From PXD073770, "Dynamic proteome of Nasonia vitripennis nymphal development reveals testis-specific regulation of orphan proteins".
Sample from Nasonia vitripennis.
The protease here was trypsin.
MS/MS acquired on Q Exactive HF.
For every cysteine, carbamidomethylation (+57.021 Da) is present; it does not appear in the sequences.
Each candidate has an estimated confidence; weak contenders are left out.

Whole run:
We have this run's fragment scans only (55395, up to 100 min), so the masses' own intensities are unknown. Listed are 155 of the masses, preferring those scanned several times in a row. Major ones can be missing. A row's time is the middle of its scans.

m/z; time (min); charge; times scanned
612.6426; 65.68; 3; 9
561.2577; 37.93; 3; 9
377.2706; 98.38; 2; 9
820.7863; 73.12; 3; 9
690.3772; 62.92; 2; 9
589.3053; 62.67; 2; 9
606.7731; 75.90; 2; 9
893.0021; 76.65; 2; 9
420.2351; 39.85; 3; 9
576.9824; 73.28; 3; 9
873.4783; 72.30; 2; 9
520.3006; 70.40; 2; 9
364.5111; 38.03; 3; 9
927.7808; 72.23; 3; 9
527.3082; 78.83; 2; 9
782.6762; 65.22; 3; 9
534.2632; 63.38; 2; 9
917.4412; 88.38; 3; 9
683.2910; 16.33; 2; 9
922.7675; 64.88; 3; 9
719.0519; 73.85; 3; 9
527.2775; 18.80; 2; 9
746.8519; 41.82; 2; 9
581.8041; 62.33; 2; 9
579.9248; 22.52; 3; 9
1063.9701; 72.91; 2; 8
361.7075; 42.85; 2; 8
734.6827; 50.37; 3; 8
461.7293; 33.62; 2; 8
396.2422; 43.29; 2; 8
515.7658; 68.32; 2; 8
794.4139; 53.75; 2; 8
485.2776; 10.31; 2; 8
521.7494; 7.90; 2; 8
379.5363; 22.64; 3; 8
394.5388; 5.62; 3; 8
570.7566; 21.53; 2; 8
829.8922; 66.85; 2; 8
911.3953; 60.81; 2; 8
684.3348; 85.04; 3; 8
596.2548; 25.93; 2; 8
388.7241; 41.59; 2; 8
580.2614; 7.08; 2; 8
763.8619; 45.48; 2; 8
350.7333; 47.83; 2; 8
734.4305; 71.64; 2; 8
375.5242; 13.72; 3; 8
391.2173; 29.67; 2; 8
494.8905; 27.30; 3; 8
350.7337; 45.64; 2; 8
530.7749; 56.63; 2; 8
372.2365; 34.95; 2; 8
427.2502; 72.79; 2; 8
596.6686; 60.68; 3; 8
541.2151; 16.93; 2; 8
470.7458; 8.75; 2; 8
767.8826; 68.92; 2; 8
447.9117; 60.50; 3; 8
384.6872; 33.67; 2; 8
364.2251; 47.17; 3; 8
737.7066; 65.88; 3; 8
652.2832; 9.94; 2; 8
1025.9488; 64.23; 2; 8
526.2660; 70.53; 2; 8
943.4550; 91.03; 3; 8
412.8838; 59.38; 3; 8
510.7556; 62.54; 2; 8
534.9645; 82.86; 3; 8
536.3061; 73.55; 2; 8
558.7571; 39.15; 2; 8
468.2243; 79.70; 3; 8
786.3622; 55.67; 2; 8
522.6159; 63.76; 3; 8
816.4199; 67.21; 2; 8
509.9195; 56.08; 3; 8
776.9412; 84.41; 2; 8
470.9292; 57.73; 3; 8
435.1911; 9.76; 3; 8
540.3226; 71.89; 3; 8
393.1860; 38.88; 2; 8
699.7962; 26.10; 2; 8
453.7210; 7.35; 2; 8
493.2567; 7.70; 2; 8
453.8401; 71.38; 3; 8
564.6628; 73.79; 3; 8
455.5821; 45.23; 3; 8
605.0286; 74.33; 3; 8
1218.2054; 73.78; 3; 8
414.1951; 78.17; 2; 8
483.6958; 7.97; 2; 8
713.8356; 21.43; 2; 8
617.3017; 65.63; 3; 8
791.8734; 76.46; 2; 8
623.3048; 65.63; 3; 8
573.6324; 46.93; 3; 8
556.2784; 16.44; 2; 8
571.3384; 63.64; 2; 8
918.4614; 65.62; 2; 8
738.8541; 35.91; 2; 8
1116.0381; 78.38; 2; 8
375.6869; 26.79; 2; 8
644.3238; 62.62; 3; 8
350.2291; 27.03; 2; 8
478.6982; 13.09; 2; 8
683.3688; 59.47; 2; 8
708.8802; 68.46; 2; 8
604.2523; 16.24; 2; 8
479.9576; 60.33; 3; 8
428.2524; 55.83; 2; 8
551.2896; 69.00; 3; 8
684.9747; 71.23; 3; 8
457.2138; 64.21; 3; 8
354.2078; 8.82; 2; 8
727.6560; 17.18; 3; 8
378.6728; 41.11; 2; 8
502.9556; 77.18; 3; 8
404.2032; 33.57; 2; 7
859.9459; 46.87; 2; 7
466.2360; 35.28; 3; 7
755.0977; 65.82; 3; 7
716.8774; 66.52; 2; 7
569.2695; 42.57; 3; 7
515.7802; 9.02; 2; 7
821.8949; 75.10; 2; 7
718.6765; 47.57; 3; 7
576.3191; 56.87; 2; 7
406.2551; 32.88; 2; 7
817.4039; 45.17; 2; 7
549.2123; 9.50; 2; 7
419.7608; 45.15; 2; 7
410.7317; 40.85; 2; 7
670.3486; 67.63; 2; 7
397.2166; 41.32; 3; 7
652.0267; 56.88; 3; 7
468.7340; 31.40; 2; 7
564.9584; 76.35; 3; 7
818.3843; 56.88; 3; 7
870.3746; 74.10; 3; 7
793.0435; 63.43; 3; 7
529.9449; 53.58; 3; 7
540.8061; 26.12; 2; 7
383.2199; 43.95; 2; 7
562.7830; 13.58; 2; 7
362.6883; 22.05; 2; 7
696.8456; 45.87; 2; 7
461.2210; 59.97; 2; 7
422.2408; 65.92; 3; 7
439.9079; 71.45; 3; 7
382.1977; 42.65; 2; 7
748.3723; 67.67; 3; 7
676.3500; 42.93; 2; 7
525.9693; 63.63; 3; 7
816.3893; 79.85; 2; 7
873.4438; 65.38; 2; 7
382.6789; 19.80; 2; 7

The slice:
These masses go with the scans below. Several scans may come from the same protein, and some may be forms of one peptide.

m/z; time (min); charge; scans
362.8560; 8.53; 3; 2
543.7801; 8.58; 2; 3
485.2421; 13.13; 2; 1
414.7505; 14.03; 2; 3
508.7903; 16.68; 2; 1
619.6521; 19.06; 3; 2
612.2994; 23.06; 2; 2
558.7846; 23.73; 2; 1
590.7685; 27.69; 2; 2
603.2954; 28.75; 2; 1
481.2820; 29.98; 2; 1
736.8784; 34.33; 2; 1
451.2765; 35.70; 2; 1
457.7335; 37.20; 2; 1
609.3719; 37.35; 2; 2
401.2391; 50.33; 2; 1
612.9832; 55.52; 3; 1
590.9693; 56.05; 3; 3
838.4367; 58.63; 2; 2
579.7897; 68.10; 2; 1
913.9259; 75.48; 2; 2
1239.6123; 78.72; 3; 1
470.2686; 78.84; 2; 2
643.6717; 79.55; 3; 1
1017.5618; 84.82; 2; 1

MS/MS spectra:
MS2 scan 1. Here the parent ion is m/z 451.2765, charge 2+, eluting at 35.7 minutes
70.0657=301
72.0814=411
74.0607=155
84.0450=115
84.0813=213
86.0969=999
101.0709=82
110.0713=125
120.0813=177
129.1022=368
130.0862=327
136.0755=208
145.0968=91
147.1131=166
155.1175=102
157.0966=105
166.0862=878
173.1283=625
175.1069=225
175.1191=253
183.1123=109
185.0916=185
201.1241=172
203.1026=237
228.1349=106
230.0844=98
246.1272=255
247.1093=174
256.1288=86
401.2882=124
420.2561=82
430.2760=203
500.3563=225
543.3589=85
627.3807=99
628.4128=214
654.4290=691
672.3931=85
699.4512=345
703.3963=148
Annotated peaks:
72.08 → V immonium
74.06 → a1+
84.05 → Q-NH3 immonium
86.10 → L/I immonium
101.07 → Q immonium
175.11 → a2+
175.12 → y1+
185.09 → b2-H2O+
203.10 → b2+
256.13 → b3-H2O+
401.29 → y3+
500.36 → y4+
628.41 → y5+
699.45 → y6+
Putative IDs: {"TTAQVLLR": 0.99}
Source protein: NADP-dependent oxidoreductase domain-containing protein (A0A7M7J2H6)

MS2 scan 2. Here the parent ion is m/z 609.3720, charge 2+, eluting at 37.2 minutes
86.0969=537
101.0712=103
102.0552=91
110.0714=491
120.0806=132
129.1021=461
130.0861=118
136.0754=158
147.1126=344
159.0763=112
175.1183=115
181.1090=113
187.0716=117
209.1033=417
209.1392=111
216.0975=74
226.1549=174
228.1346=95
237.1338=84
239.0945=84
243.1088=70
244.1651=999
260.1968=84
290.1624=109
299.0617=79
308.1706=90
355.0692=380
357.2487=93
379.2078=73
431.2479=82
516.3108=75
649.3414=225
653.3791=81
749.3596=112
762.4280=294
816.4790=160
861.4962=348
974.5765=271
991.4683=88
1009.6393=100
Annotated peaks:
86.10 → L/I immonium
101.07 → Q immonium
110.07 → H immonium
129.10 → y1-H2O+
130.09 → y1-NH3+
147.11 → y1+
181.11 → a2+
209.10 → b2+
226.15 → y2-H2O+
228.13 → internal-VQ
243.11 → internal-QGG
244.17 → y2+
290.16 → b3-H2O+
308.17 → b3+
357.25 → y3+
431.25 → b9++
649.34 → b7+
762.43 → b8+
861.50 → b9+
974.58 → b10+
1009.64 → y10+
Putative IDs: {"HAVQGGVIVIPK": 0.99}
Source protein: NADP-dependent oxidoreductase domain-containing protein (A0A7M7J2H6)

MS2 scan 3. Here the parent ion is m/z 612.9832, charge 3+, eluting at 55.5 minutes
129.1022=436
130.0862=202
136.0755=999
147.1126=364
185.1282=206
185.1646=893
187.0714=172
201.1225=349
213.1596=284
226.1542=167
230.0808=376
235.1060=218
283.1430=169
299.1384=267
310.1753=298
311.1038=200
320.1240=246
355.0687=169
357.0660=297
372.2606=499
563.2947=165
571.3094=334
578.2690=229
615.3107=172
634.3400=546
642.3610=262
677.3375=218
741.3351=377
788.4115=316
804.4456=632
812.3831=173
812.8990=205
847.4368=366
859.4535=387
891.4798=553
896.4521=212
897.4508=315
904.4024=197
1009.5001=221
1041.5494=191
Annotated peaks:
129.10 → y1-H2O+
130.09 → y1-NH3+
136.08 → Y immonium
147.11 → y1+
311.10 → b2+
372.26 → y3+
571.31 → y5-NH3+
615.31 → y12++
788.41 → y7+
847.44 → b8+
859.45 → y8+
Putative IDs: {"YM[+15.9949]ILAPAAMAAETDPKK": 0.90}
Source protein: Myosin heavy chain, muscle (A0A7M7PYV6)

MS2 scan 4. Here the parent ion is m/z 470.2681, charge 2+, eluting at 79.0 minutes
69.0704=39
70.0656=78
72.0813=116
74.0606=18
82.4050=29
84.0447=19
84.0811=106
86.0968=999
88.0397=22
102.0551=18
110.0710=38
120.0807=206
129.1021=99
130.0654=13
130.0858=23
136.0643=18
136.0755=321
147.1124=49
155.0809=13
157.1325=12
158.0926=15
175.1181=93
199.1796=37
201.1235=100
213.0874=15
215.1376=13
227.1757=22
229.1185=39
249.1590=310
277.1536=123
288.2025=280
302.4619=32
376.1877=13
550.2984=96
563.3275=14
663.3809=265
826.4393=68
Annotated peaks:
86.10 → L/I immonium
88.04 → D immonium
120.08 → F immonium
136.08 → Y immonium
158.09 → y1-NH3+
175.12 → y1+
201.12 → internal-DL-CO
229.12 → internal-DL
249.16 → a2+
277.15 → b2+
288.20 → y2+
376.19 → internal-LFD
550.30 → y4+
663.38 → y5+
826.44 → y6+
Putative IDs: {"IYLFDLR": 0.99}
Source protein: Dynein axonemal assembly factor 10 (100116282, A0A7M7M702)

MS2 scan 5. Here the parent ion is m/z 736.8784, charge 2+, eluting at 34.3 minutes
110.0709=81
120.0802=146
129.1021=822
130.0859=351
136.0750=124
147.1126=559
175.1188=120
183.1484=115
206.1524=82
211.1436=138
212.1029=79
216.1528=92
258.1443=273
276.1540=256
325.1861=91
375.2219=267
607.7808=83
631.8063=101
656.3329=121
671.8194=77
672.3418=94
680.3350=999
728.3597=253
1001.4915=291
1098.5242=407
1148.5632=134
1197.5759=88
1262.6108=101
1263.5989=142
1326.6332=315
Annotated peaks:
120.08 → F immonium
129.10 → y1-H2O+
130.09 → y1-NH3+
147.11 → y1+
183.15 → a2+
211.14 → b2+
212.10 → internal-PN
258.14 → y2-H2O+
276.15 → y2+
325.19 → b3+
375.22 → y3+
631.81 → y11++
656.33 → y6-H2O+
671.82 → y12-NH3++
680.34 → y12++
728.36 → parent-NH3++
1001.49 → y9+
1098.52 → b10+
1148.56 → y10+
1197.58 → b11+
1262.61 → y11+
1326.63 → b12+
Putative IDs: {"LPNFGNRPSDVEK": 0.99}
Source protein: NADP-dependent oxidoreductase domain-containing protein (A0A7M7J2H6)

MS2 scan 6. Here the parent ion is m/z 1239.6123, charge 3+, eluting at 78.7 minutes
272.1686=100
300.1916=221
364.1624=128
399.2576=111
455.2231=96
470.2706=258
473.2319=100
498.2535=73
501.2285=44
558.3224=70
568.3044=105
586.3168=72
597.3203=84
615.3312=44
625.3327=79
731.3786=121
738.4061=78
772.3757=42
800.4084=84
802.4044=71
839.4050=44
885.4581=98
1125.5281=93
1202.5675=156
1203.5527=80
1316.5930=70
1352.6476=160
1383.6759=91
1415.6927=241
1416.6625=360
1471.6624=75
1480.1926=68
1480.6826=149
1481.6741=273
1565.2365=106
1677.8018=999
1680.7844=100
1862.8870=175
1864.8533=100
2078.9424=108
Annotated peaks:
300.19 → internal-TVV
364.16 → y3+
399.26 → internal-VVIS
455.22 → b6-H2O+
473.23 → b6+
558.32 → a7+
568.30 → b7-H2O+
586.32 → b7+
625.33 → b8-H2O+
738.41 → b9-H2O+
885.46 → b10+
1202.57 → y10+
1316.59 → y11+
1471.66 → y27-NH3++
1480.19 → y27++
1480.68 → y27++ iso1
1565.24 → y29++
Putative IDs: {"IGTSGGIGIEPGTVVISEGAVDEM[+15.9949]INPYHEQAICGK as its M+2 isotope": 0.50, "IGTSGGIGIEP[+15.9949]GTVVISEGAVDEMINPYHEQAICGK as its M+2 isotope": 0.10}
The doubt is over which residue is modified.
Source protein: Nucleoside phosphorylase domain-containing protein (A0A7M7GGS3), if the peptide is right

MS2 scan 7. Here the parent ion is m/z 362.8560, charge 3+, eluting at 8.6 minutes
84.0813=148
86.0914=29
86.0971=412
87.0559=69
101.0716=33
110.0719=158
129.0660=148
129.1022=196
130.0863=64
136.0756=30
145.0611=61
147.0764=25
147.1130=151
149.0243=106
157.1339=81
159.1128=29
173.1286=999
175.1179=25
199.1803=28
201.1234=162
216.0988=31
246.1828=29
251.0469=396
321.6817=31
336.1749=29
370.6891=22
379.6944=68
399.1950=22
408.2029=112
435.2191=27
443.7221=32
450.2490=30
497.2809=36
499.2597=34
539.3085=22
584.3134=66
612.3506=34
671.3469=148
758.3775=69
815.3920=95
Annotated peaks:
84.08 → K-NH3 immonium
86.10 → L/I immonium
87.06 → N immonium
101.07 → internal-AG-CO
110.07 → H immonium
129.07 → internal-AG
129.10 → y1-H2O+
130.09 → y1-NH3+
145.06 → internal-GS
147.11 → y1+
173.13 → a2+
201.12 → b2+
216.10 → internal-AGS
246.18 → y2+
336.17 → y6++
370.69 → y7-H2O++
379.69 → y7++
399.20 → y8-H2O++
408.20 → y8++
443.72 → y9++
497.28 → y4+
584.31 → y5+
671.35 → y6+
758.38 → y7+
815.39 → y8+
Putative IDs: {"SLAGSSSNHVK": 0.99}
Source protein: Fructose-bisphosphate aldolase (100118253, A0A7M7Q3V4)

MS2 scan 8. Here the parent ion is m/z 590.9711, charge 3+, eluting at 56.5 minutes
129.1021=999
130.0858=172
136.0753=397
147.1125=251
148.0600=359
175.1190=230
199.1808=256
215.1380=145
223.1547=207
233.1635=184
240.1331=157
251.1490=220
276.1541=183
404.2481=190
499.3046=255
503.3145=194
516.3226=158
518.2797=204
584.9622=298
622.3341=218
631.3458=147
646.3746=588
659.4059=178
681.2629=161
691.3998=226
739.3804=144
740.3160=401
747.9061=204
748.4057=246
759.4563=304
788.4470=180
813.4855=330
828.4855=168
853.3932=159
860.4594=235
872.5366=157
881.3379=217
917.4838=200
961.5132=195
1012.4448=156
Annotated peaks:
129.10 → y1-H2O+
130.09 → y1-NH3+
147.11 → y1+
223.15 → a2+
251.15 → b2+
404.25 → y4+
503.31 → y5+
584.96 → parent-NH3+++
659.41 → y7+
740.32 → b7+
788.45 → y8+
853.39 → b8+
917.48 → y9+
Putative IDs: {"HLTDSEGIEEGVVGSLK as its M+1 isotope": 0.99}
Source protein: Dynein axonemal assembly factor 10 (100116282, A0A7M7M702)

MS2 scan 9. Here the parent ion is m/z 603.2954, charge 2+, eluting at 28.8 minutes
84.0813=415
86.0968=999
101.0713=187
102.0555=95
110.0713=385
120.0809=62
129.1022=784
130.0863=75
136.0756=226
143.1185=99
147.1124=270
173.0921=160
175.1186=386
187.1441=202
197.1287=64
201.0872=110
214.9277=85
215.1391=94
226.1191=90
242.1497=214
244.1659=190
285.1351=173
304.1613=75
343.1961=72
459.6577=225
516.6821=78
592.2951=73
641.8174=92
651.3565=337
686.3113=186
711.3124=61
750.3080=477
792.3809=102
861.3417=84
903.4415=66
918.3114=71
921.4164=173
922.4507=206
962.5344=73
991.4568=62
Annotated peaks:
86.10 → L/I immonium
101.07 → Q immonium
102.06 → E immonium
175.12 → y1+
187.14 → a2+
197.13 → b2-H2O+
215.14 → b2+
304.16 → y2+
343.20 → internal-TIQ
686.31 → y6-CH4SO+
750.31 → y6+
861.34 → y7-NH3+
991.46 → y8+
Putative IDs: {"ITIQPM[+15.9949]SDER": 0.70}
Source protein: HECT domain-containing protein (100118443, A0A7M7IWB2), if the peptide is right

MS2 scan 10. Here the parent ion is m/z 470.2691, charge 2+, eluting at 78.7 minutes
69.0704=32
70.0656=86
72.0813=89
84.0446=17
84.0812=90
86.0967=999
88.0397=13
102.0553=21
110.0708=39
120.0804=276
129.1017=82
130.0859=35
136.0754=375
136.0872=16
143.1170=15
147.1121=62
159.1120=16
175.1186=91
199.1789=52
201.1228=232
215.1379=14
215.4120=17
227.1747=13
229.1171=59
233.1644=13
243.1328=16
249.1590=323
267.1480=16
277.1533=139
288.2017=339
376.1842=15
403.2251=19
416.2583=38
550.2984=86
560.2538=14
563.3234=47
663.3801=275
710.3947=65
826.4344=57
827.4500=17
The same precursor as scan 4 and at about the same time. Shared peaks include scan 4's b2+, y1+, y2+, y4+, y5+ and y6+.
Annotated peaks:
86.10 → L/I immonium
88.04 → D immonium
120.08 → F immonium
136.08 → Y immonium
175.12 → y1+
201.12 → internal-DL-CO
229.12 → internal-DL
249.16 → a2+
277.15 → b2+
288.20 → y2+
376.18 → internal-LFD
403.23 → y3+
550.30 → y4+
663.38 → y5+
826.43 → y6+
Putative IDs: {"IYLFDLR": 0.99}
Source protein: Dynein axonemal assembly factor 10 (100116282, A0A7M7M702)

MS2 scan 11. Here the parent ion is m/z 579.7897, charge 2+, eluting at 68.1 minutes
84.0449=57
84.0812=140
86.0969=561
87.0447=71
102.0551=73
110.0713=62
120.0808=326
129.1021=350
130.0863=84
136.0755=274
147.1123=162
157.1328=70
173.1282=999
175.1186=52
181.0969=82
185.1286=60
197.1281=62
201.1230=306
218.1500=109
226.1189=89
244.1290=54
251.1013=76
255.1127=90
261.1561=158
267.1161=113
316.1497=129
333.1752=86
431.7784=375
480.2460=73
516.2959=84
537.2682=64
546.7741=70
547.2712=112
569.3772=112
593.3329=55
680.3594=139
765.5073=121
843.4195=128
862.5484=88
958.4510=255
Annotated peaks:
84.08 → K-NH3 immonium
86.10 → L/I immonium
120.08 → F immonium
129.10 → y1-H2O+
130.09 → y1-NH3+
136.08 → Y immonium
147.11 → y1+
173.13 → a2+
201.12 → b2+
218.15 → y2+
251.10 → internal-YS
316.15 → b3+
333.18 → y3+
480.25 → y4+
593.33 → y5+
680.36 → y6+
843.42 → y7+
958.45 → y8+
Putative IDs: {"SLDYSLFDAK": 0.99}
Source protein: Dynein axonemal assembly factor 10 (100116282, A0A7M7M702)

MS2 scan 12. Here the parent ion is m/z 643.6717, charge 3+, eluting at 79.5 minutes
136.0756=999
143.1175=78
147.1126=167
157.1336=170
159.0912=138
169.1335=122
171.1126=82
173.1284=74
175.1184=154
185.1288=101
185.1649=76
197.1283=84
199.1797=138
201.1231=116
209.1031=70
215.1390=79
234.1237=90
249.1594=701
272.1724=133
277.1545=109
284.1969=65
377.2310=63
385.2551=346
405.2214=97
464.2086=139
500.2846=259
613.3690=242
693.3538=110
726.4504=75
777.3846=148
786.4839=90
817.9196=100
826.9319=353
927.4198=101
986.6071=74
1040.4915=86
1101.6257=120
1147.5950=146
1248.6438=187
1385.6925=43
Annotated peaks:
136.08 → Y immonium
143.12 → internal-VA-CO
169.13 → internal-PV-CO
171.11 → internal-VA
175.12 → y1+
197.13 → internal-PV
209.10 → internal-AH
249.16 → a2+
272.17 → y2+
277.15 → b2+
385.26 → y3+
405.22 → internal-PVAH
500.28 → y4+
613.37 → y5+
693.35 → y11++
726.45 → y6+
817.92 → y14-H2O++
826.93 → y14++
1147.60 → y9+
1248.64 → y10+
1385.69 → y11+
Putative IDs: {"YLPVAHTCFNLLDLPR": 0.99}
Source protein: HECT domain-containing protein (100118443, A0A7M7IWB2)

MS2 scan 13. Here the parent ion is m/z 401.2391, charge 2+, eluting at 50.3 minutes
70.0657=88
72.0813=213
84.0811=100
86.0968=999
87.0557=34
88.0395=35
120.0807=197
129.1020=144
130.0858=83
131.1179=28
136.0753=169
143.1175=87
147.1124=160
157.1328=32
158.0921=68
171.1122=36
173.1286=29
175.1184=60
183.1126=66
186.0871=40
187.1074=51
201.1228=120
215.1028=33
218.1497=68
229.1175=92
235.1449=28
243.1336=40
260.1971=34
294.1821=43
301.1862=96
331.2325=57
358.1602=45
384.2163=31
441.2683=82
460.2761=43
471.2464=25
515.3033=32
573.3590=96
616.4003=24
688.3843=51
Annotated peaks:
84.08 → K-NH3 immonium
86.10 → L/I immonium
88.04 → D immonium
129.10 → y1-H2O+
130.09 → y1-NH3+
147.11 → y1+
201.12 → a2+
218.15 → y2+
229.12 → b2+
243.13 → internal-LE
331.23 → y3+
358.16 → internal-DLE
460.28 → y4+
471.25 → b4+
573.36 → y5+
688.38 → y6+
Putative IDs: {"LDLELAK": 0.60, "DLLELAK": 0.40}
More than one sequence is compatible with the scan.
Source protein: Nucleoside phosphorylase domain-containing protein (A0A7M7GGS3), if the peptide is right

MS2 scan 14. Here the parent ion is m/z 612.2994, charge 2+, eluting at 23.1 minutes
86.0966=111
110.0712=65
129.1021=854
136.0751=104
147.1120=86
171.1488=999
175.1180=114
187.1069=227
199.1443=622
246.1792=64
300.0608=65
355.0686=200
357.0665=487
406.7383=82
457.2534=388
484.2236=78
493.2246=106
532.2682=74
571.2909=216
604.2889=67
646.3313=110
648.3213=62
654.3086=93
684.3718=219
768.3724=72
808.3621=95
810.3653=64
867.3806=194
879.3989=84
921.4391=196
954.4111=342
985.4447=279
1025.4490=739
Annotated peaks:
129.10 → y1-H2O+
136.08 → Y immonium
147.11 → y1+
171.15 → a2+
199.14 → b2+
246.18 → y2+
532.27 → y5+
810.37 → y7+
867.38 → y8+
954.41 → y9+
1025.45 → y10+
Putative IDs: {"VVASGYDNGDVK": 0.99}
Source protein: Dynein axonemal assembly factor 10 (100116282, A0A7M7M702)

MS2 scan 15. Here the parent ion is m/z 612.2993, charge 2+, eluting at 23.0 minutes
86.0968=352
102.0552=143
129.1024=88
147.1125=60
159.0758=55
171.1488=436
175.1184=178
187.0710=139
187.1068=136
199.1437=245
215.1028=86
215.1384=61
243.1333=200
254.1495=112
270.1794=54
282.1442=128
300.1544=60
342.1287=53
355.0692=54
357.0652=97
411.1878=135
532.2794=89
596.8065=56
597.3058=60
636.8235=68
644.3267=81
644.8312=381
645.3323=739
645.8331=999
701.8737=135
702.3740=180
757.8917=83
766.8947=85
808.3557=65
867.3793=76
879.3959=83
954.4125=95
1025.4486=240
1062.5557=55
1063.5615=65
The same precursor as scan 14 and at about the same time. The peaks in common include that scan's b2+, y1+, y8+, y9+ and y10+.
Annotated peaks:
129.10 → y1-H2O+
147.11 → y1+
171.15 → a2+
199.14 → b2+
270.18 → b3+
867.38 → y8+
954.41 → y9+
1025.45 → y10+
Putative IDs: {"VVASGYDNGDVK": 0.90}
Source protein: Dynein axonemal assembly factor 10 (100116282, A0A7M7M702)

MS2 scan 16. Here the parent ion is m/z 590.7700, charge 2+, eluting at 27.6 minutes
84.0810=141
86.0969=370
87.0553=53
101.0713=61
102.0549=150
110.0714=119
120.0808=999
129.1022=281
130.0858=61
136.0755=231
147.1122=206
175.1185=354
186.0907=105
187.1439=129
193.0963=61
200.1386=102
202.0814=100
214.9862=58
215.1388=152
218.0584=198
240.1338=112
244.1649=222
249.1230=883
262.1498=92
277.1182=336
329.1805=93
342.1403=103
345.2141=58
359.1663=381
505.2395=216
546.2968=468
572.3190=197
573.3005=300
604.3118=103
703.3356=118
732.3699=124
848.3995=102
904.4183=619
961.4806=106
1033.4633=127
Annotated peaks:
84.08 → K-NH3 immonium
101.07 → Q immonium
102.05 → E immonium
120.08 → F immonium
129.10 → y1-H2O+
130.09 → y1-NH3+
147.11 → y1+
244.16 → y2+
249.12 → a2+
277.12 → b2+
345.21 → y3+
505.24 → y4+
604.31 → y5+
732.37 → y6+
904.42 → y8+
1033.46 → y9+
Putative IDs: {"FEGDQVCTPK": 0.99}
Source protein: Nucleoside phosphorylase domain-containing protein (A0A7M7GGS3)

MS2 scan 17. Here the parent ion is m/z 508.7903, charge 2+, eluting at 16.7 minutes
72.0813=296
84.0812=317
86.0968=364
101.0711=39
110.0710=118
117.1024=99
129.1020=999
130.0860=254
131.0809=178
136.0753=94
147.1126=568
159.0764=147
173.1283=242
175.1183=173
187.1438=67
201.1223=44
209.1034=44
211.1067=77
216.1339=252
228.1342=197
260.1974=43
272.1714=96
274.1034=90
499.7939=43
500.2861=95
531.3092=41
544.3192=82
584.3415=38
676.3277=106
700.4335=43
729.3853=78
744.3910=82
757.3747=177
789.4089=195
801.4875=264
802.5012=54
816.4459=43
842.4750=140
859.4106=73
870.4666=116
Annotated peaks:
84.08 → K-NH3 immonium
86.10 → L/I immonium
129.10 → y1-H2O+
130.09 → y1-NH3+
147.11 → y1+
173.13 → a2+
201.12 → b2+
260.20 → y2+
499.79 → parent-H2O++
500.29 → parent-NH3++
531.31 → y5+
729.39 → a7+
757.37 → b7+
816.45 → y7+
870.47 → b8+
Putative IDs: {"SIERPSSIK": 0.70}
Source protein: Dynein axonemal assembly factor 10 (100116282, A0A7M7M702), if the peptide is right

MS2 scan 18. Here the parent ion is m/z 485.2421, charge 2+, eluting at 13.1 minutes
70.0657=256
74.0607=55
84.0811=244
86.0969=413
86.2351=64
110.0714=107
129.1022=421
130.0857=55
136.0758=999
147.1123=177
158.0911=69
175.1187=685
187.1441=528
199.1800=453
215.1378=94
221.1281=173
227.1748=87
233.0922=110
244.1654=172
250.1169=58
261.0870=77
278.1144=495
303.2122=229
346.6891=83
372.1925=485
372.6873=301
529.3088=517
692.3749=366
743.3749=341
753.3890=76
Annotated peaks:
70.07 → P immonium
84.08 → K-NH3 immonium
136.08 → Y immonium
158.09 → y1-NH3+
175.12 → y1+
250.12 → a2+
261.09 → b2-NH3+
278.11 → b2+
303.21 → y2+
346.69 → y5++
529.31 → y4+
692.37 → y5+
Putative IDs: {"YNYPEKR": 0.95}
Source protein: Dynein axonemal assembly factor 10 (100116282, A0A7M7M702)

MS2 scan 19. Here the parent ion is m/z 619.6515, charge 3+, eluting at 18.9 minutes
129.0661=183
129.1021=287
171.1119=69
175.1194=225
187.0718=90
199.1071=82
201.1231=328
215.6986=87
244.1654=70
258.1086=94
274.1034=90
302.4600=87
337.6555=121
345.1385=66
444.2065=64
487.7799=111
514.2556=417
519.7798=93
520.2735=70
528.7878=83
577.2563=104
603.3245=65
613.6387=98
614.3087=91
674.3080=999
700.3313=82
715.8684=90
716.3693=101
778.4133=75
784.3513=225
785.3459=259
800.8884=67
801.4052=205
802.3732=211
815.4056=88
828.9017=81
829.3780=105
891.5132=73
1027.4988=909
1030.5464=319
Annotated peaks:
175.12 → y1+
274.10 → internal-SEG
337.66 → y6++
519.78 → b9-NH3++
577.26 → y5+
613.64 → parent-H2O+++
674.31 → y6+
778.41 → b7-NH3+
784.35 → y7-H2O+
785.35 → y7-NH3+
800.89 → y14++
802.37 → y7+
891.51 → b8-NH3+
Putative IDs: {"QKDRPVAIM[+15.9949]QPSEGER": 0.90}
Source protein: Dynein axonemal assembly factor 10 (100116282, A0A7M7M702)

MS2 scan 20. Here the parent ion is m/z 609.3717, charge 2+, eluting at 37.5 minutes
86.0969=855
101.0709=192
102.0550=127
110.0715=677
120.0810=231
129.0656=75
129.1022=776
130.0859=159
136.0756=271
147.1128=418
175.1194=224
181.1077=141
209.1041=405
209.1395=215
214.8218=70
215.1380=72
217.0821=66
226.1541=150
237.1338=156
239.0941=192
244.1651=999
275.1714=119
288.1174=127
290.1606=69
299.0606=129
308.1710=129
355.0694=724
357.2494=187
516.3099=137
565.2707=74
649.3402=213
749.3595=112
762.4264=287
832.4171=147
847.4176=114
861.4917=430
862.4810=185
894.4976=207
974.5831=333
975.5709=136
The same precursor as scan 2 and at about the same time. Shared peaks include scan 2's b3+, b7+, b8+, b9+, b10+, y1+, y2+ and y3+.
Annotated peaks:
86.10 → L/I immonium
101.07 → Q immonium
110.07 → H immonium
129.10 → y1-H2O+
130.09 → y1-NH3+
147.11 → y1+
181.11 → a2+
209.10 → b2+
226.15 → y2-H2O+
244.17 → y2+
290.16 → b3-H2O+
308.17 → b3+
357.25 → y3+
649.34 → b7+
762.43 → b8+
861.49 → b9+
974.58 → b10+
Putative IDs: {"HAVQGGVIVIPK": 0.99}
Source protein: NADP-dependent oxidoreductase domain-containing protein (A0A7M7J2H6)

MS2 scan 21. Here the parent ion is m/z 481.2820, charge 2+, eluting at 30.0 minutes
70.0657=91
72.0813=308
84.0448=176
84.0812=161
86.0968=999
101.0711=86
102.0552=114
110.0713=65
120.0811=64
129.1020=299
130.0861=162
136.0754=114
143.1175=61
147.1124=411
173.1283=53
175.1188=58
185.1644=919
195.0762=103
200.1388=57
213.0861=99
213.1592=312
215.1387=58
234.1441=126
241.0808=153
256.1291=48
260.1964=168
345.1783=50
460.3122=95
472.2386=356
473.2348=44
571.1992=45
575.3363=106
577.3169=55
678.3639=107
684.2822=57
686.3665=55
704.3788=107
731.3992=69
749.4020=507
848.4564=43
Annotated peaks:
72.08 → V immonium
84.04 → E-H2O immonium
84.08 → K-NH3 immonium
86.10 → L/I immonium
102.06 → E immonium
129.10 → y1-H2O+
130.09 → y1-NH3+
147.11 → y1+
185.16 → a2+
213.16 → b2+
215.14 → internal-TL
234.14 → y2+
345.18 → y3-H2O+
577.32 → y5+
678.36 → y6+
749.40 → y7+
Putative IDs: {"LVATTLESK": 0.99}
Source protein: Dynein axonemal assembly factor 10 (100116282, A0A7M7M702)

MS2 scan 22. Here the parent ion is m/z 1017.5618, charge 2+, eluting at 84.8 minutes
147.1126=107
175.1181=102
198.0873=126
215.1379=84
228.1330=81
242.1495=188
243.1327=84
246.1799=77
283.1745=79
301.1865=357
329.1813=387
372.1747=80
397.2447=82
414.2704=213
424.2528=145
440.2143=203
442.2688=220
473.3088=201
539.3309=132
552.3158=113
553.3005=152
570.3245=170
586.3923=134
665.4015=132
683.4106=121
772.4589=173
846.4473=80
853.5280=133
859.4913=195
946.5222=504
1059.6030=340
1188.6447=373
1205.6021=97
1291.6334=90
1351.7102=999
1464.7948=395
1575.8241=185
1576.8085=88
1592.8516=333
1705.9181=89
Annotated peaks:
147.11 → y1+
198.09 → b3-H2O+
215.14 → internal-EL-CO
228.13 → internal-IN
242.15 → internal-IQ
243.13 → internal-EL
246.18 → y2+
301.19 → a4+
329.18 → b4+
414.27 → a5+
424.25 → b5-H2O+
442.27 → b5+
473.31 → y4+
552.32 → b6-H2O+
553.30 → b6-NH3+
570.32 → b6+
586.39 → y5+
665.40 → b7-H2O+
683.41 → b7+
772.46 → y7+
859.49 → y8+
946.52 → y9+
1059.60 → y10+
1188.64 → y11+
1351.71 → y12+
1464.79 → y13+
1575.82 → y14-NH3+
1592.85 → y14+
1705.92 → y15+
Putative IDs: {"GTGLIQIYELSSGEINLVK": 0.99}
Source protein: Dynein axonemal assembly factor 10 (100116282, A0A7M7M702)

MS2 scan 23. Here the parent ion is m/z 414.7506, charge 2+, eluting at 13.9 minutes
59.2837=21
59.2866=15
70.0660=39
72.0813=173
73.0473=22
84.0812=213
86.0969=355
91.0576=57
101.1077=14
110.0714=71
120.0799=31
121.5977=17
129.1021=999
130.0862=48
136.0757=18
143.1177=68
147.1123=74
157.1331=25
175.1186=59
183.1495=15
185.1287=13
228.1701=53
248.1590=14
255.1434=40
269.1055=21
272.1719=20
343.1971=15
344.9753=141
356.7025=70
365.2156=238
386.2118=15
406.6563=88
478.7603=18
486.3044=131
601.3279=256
Annotated peaks:
70.07 → P immonium
72.08 → V immonium
84.08 → K-NH3 immonium
86.10 → L/I immonium
101.11 → K immonium
175.12 → y1+
228.17 → b2+
255.14 → y2-NH3+
272.17 → y2+
343.20 → b3+
356.70 → y6-NH3++
365.22 → y6++
486.30 → y4+
601.33 → y5+
Putative IDs: {"VKDTLPR": 0.75}
Source protein: fumarate hydratase (A0A7M7TBK3), if the peptide is right

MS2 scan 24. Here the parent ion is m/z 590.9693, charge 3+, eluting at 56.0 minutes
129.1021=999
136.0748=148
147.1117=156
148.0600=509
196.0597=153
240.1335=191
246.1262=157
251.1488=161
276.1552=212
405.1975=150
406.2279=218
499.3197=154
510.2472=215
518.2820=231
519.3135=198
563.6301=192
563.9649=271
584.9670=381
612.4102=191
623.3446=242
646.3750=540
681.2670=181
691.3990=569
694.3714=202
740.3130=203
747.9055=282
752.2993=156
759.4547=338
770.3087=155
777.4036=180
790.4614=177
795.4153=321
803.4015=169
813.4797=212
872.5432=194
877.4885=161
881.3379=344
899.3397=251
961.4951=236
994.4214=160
Annotated peaks:
129.10 → y1-H2O+
147.11 → y1+
251.15 → b2+
584.97 → parent-NH3+++
740.31 → b7+
803.40 → b16-H2O++
Putative IDs: {"HLTDSEGIEEGVVGSLK as its M+1 isotope": 0.30, "RLFEDCINGYLKDK": 0.10}
More than one sequence is compatible with the scan.
Source protein: Dynein axonemal assembly factor 10 (100116282, A0A7M7M702), if the peptide is right

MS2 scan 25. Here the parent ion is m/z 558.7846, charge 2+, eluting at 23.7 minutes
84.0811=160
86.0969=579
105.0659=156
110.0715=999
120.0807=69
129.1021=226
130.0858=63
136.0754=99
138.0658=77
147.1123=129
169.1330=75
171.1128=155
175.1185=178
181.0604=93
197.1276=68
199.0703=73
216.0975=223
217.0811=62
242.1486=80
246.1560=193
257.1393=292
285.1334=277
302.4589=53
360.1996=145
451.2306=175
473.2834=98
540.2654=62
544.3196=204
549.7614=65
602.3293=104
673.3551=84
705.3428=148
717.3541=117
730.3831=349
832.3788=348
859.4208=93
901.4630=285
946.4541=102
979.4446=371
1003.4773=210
Annotated peaks:
86.10 → L/I immonium
171.11 → b2+
175.12 → y1+
360.20 → y3+
473.28 → y4+
544.32 → y5+
673.36 → y6+
730.38 → y7+
859.42 → y8+
946.45 → y9+
1003.48 → y10+
Putative IDs: {"IGSEGEAIANR": 0.99}
Source protein: Protein I'm not dead yet (A0A7M7TA41)

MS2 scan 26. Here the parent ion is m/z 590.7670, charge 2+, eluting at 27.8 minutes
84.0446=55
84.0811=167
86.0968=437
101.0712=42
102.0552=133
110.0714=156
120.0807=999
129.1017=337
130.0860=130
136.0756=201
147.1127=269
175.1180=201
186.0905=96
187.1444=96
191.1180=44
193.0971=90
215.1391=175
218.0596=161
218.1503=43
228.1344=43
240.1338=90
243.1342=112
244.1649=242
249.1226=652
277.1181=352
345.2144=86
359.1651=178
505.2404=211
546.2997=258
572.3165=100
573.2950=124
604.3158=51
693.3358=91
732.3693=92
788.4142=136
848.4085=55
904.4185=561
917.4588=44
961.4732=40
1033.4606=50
The same precursor as scan 16 and at about the same time. Shared peaks include scan 16's y1+, y2+, y3+, y4+, y5+, y6+, y8+ and y9+.
Annotated peaks:
84.04 → E-H2O immonium
84.08 → K-NH3 immonium
101.07 → Q immonium
102.06 → E immonium
120.08 → F immonium
129.10 → y1-H2O+
130.09 → y1-NH3+
147.11 → y1+
228.13 → internal-QV
244.16 → y2+
249.12 → a2+
277.12 → b2+
345.21 → y3+
505.24 → y4+
604.32 → y5+
732.37 → y6+
904.42 → y8+
1033.46 → y9+
Putative IDs: {"FEGDQVCTPK": 0.99}
Source protein: Nucleoside phosphorylase domain-containing protein (A0A7M7GGS3)

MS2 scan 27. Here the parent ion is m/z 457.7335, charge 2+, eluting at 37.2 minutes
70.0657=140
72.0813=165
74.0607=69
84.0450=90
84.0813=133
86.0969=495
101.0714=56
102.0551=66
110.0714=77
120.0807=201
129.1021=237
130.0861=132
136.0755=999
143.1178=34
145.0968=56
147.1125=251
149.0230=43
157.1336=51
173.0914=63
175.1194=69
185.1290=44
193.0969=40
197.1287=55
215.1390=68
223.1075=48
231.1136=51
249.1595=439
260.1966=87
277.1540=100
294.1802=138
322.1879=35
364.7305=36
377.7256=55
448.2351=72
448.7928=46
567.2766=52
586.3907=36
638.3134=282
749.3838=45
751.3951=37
Annotated peaks:
74.06 → T immonium
84.08 → K-NH3 immonium
86.10 → L/I immonium
120.08 → F immonium
129.10 → y1-H2O+
130.09 → y1-NH3+
136.08 → Y immonium
145.10 → internal-AT-CO
147.11 → y1+
157.13 → internal-LA-CO
173.09 → internal-AT
185.13 → internal-LA
249.16 → a2+
277.15 → b2+
294.18 → y2+
567.28 → y5+
638.31 → y6+
751.40 → y7+
Putative IDs: {"YLATGDFK": 0.99}
Source protein: Dynein axonemal assembly factor 10 (100116282, A0A7M7M702)

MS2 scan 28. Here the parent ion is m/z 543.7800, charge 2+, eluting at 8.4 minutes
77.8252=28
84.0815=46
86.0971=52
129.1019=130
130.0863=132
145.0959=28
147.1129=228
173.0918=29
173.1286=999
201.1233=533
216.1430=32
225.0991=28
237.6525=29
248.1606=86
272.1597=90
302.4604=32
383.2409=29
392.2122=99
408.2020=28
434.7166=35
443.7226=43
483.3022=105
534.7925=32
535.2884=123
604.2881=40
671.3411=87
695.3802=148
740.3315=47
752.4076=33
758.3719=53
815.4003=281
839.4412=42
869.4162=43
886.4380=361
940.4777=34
The same neutral mass as scan 7, at another charge and at about the same time. Recurring here: scan 7's b2+, y1+, y6+, y7+, y8+, y8++ and y9++.
Annotated peaks:
84.08 → K-NH3 immonium
86.10 → L/I immonium
129.10 → y1-H2O+
130.09 → y1-NH3+
147.11 → y1+
173.13 → a2+
201.12 → b2+
272.16 → b3+
383.24 → y3+
408.20 → y8++
434.72 → y9-H2O++
443.72 → y9++
671.34 → y6+
758.37 → y7+
815.40 → y8+
869.42 → y9-NH3+
886.44 → y9+
Putative IDs: {"SLAGSSSNHVK": 0.99}
Source protein: Fructose-bisphosphate aldolase (100118253, A0A7M7Q3V4)

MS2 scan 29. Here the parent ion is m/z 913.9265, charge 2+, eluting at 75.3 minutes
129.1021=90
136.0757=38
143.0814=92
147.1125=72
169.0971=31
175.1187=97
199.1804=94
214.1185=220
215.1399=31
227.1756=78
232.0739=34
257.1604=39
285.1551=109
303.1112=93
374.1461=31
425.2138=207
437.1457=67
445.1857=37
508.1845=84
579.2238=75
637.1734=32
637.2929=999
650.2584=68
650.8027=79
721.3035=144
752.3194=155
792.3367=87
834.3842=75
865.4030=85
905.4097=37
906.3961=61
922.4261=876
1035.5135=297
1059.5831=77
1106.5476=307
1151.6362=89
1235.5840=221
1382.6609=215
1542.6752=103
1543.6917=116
Annotated peaks:
136.08 → Y immonium
143.08 → b2+
175.12 → y1+
214.12 → b3+
232.07 → internal-AC
257.16 → a4+
285.16 → b4+
303.11 → internal-AAC
374.15 → internal-AAAC
425.21 → y3+
437.15 → internal-CFE
445.19 → b5+
508.18 → internal-ACFE
637.29 → y5+
721.30 → b7+
752.32 → y6+
792.34 → b8+
865.40 → y7+
905.41 → b9+
922.43 → y8+
1035.51 → y9+
1106.55 → y10+
1235.58 → y11+
1382.66 → y12+
1542.68 → y13+
1543.69 → y13+ iso1
Putative IDs: {"AAAACFEAIGLDPDSYR": 0.99}
Source protein: Myosin heavy chain, muscle (A0A7M7PYV6)

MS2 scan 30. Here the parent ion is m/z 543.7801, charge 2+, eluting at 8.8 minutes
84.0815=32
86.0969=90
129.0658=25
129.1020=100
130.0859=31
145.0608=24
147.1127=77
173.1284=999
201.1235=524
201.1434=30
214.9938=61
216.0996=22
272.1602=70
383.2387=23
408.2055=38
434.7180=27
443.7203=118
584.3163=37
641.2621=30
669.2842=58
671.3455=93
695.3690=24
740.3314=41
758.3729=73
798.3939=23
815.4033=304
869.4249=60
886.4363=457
Same precursor as scan 28 and at about the same time. Recurring here: that scan's y1+, y3+, y6+, y7+, y8+, y8++, y9+ and y9++.
Annotated peaks:
84.08 → K-NH3 immonium
86.10 → L/I immonium
129.07 → internal-AG
129.10 → y1-H2O+
130.09 → y1-NH3+
145.06 → internal-GS
147.11 → y1+
173.13 → a2+
201.12 → b2+
216.10 → internal-AGS
272.16 → b3+
383.24 → y3+
408.21 → y8++
434.72 → y9-H2O++
443.72 → y9++
584.32 → y5+
671.35 → y6+
758.37 → y7+
815.40 → y8+
869.42 → y9-NH3+
886.44 → y9+
Putative IDs: {"SLAGSSSNHVK": 0.99}
Source protein: Fructose-bisphosphate aldolase (100118253, A0A7M7Q3V4)

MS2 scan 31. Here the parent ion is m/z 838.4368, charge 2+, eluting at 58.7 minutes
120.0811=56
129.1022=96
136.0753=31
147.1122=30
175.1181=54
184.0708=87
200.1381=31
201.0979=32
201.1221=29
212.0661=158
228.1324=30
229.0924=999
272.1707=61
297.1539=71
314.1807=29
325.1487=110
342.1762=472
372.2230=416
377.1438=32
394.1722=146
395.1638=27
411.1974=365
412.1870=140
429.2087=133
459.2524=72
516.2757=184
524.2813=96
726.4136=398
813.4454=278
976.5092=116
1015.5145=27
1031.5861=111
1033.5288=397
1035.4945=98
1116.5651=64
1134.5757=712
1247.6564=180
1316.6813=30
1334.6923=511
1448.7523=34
Annotated peaks:
129.10 → y1-H2O+
136.08 → Y immonium
147.11 → y1+
200.14 → y2-H2O+
201.10 → a2+
201.12 → y2-NH3+
212.07 → b2-NH3+
228.13 → internal-NI
229.09 → b2+
314.18 → a3+
325.15 → b3-NH3+
342.18 → b3+
372.22 → y4+
411.20 → b4-H2O+
429.21 → b4+
459.25 → y5+
516.28 → y6+
524.28 → b5-H2O+
726.41 → y8+
813.45 → y9+
976.51 → y10+
1015.51 → y11-H2O+
1033.53 → y11+
1116.57 → y12-H2O+
1134.58 → y12+
1247.66 → y13+
1316.68 → y14-H2O+
1334.69 → y14+
Putative IDs: {"NNISITGYSPIGSPGAK": 0.99}
Source protein: NADP-dependent oxidoreductase domain-containing protein (A0A7M7J2H6)

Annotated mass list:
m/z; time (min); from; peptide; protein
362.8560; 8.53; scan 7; SLAGSSSNHVK; Fructose-bisphosphate aldolase (A0A7M7Q3V4)
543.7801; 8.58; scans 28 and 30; SLAGSSSNHVK; Fructose-bisphosphate aldolase (A0A7M7Q3V4)
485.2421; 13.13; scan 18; YNYPEKR; Dynein axonemal assembly factor 10 (A0A7M7M702)
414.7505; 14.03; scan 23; VKDTLPR (uncertain); fumarate hydratase (A0A7M7TBK3), if the peptide is right
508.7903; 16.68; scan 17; SIERPSSIK (uncertain); Dynein axonemal assembly factor 10 (A0A7M7M702), if the peptide is right
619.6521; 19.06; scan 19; QKDRPVAIM[+15.9949]QPSEGER; Dynein axonemal assembly factor 10 (A0A7M7M702)
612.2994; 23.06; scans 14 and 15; VVASGYDNGDVK; Dynein axonemal assembly factor 10 (A0A7M7M702)
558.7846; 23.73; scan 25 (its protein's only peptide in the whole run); IGSEGEAIANR; Protein I'm not dead yet (A0A7M7TA41) (rests on one peptide)
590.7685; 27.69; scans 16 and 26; FEGDQVCTPK; Nucleoside phosphorylase domain-containing protein (A0A7M7GGS3)
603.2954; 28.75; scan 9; ITIQPM[+15.9949]SDER (uncertain); HECT domain-containing protein (A0A7M7IWB2), if the peptide is right
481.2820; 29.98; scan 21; LVATTLESK; Dynein axonemal assembly factor 10 (A0A7M7M702)
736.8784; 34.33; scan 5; LPNFGNRPSDVEK; NADP-dependent oxidoreductase domain-containing protein (A0A7M7J2H6)
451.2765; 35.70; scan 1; TTAQVLLR; NADP-dependent oxidoreductase domain-containing protein (A0A7M7J2H6)
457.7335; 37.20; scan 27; YLATGDFK; Dynein axonemal assembly factor 10 (A0A7M7M702)
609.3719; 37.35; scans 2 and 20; HAVQGGVIVIPK; NADP-dependent oxidoreductase domain-containing protein (A0A7M7J2H6)
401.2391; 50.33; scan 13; LDLELAK (uncertain); Nucleoside phosphorylase domain-containing protein (A0A7M7GGS3), if the peptide is right
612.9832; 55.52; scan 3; YM[+15.9949]ILAPAAMAAETDPKK; Myosin heavy chain, muscle (A0A7M7PYV6)
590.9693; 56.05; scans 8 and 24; HLTDSEGIEEGVVGSLK as its M+1 isotope; Dynein axonemal assembly factor 10 (A0A7M7M702)
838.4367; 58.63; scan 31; NNISITGYSPIGSPGAK; NADP-dependent oxidoreductase domain-containing protein (A0A7M7J2H6)
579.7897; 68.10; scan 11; SLDYSLFDAK; Dynein axonemal assembly factor 10 (A0A7M7M702)
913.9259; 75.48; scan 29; AAAACFEAIGLDPDSYR; Myosin heavy chain, muscle (A0A7M7PYV6)
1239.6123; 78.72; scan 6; IGTSGGIGIEPGTVVISEGAVDEM[+15.9949]INPYHEQAICGK as its M+2 isotope (uncertain); Nucleoside phosphorylase domain-containing protein (A0A7M7GGS3), if the peptide is right
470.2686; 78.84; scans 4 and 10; IYLFDLR; Dynein axonemal assembly factor 10 (A0A7M7M702)
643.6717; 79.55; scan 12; YLPVAHTCFNLLDLPR; HECT domain-containing protein (A0A7M7IWB2)
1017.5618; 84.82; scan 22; GTGLIQIYELSSGEINLVK; Dynein axonemal assembly factor 10 (A0A7M7M702)

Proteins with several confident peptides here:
- Scans 1, 2, 5, 20 and 31: 4 peptides of NADP-dependent oxidoreductase domain-containing protein (A0A7M7J2H6). These scans cover residues 105-117, 230-246 and 279-298 of its 735 residues.
- Scans 3 and 29: 2 peptides of Myosin heavy chain, muscle (A0A7M7PYV6). These scans cover residues 725-758 of its 1964 residues.
- Scans 4, 8, 10, 11, 14, 15, 18, 19, 21, 22 and 27: 9 peptides of Dynein axonemal assembly factor 10 (100116282, A0A7M7M702). These scans cover residues 16-25, 42-60, 82-89, 148-163, 182-193, 227-242 and 289-312 of its 357 residues. Scans 17 and 24 may belong here too.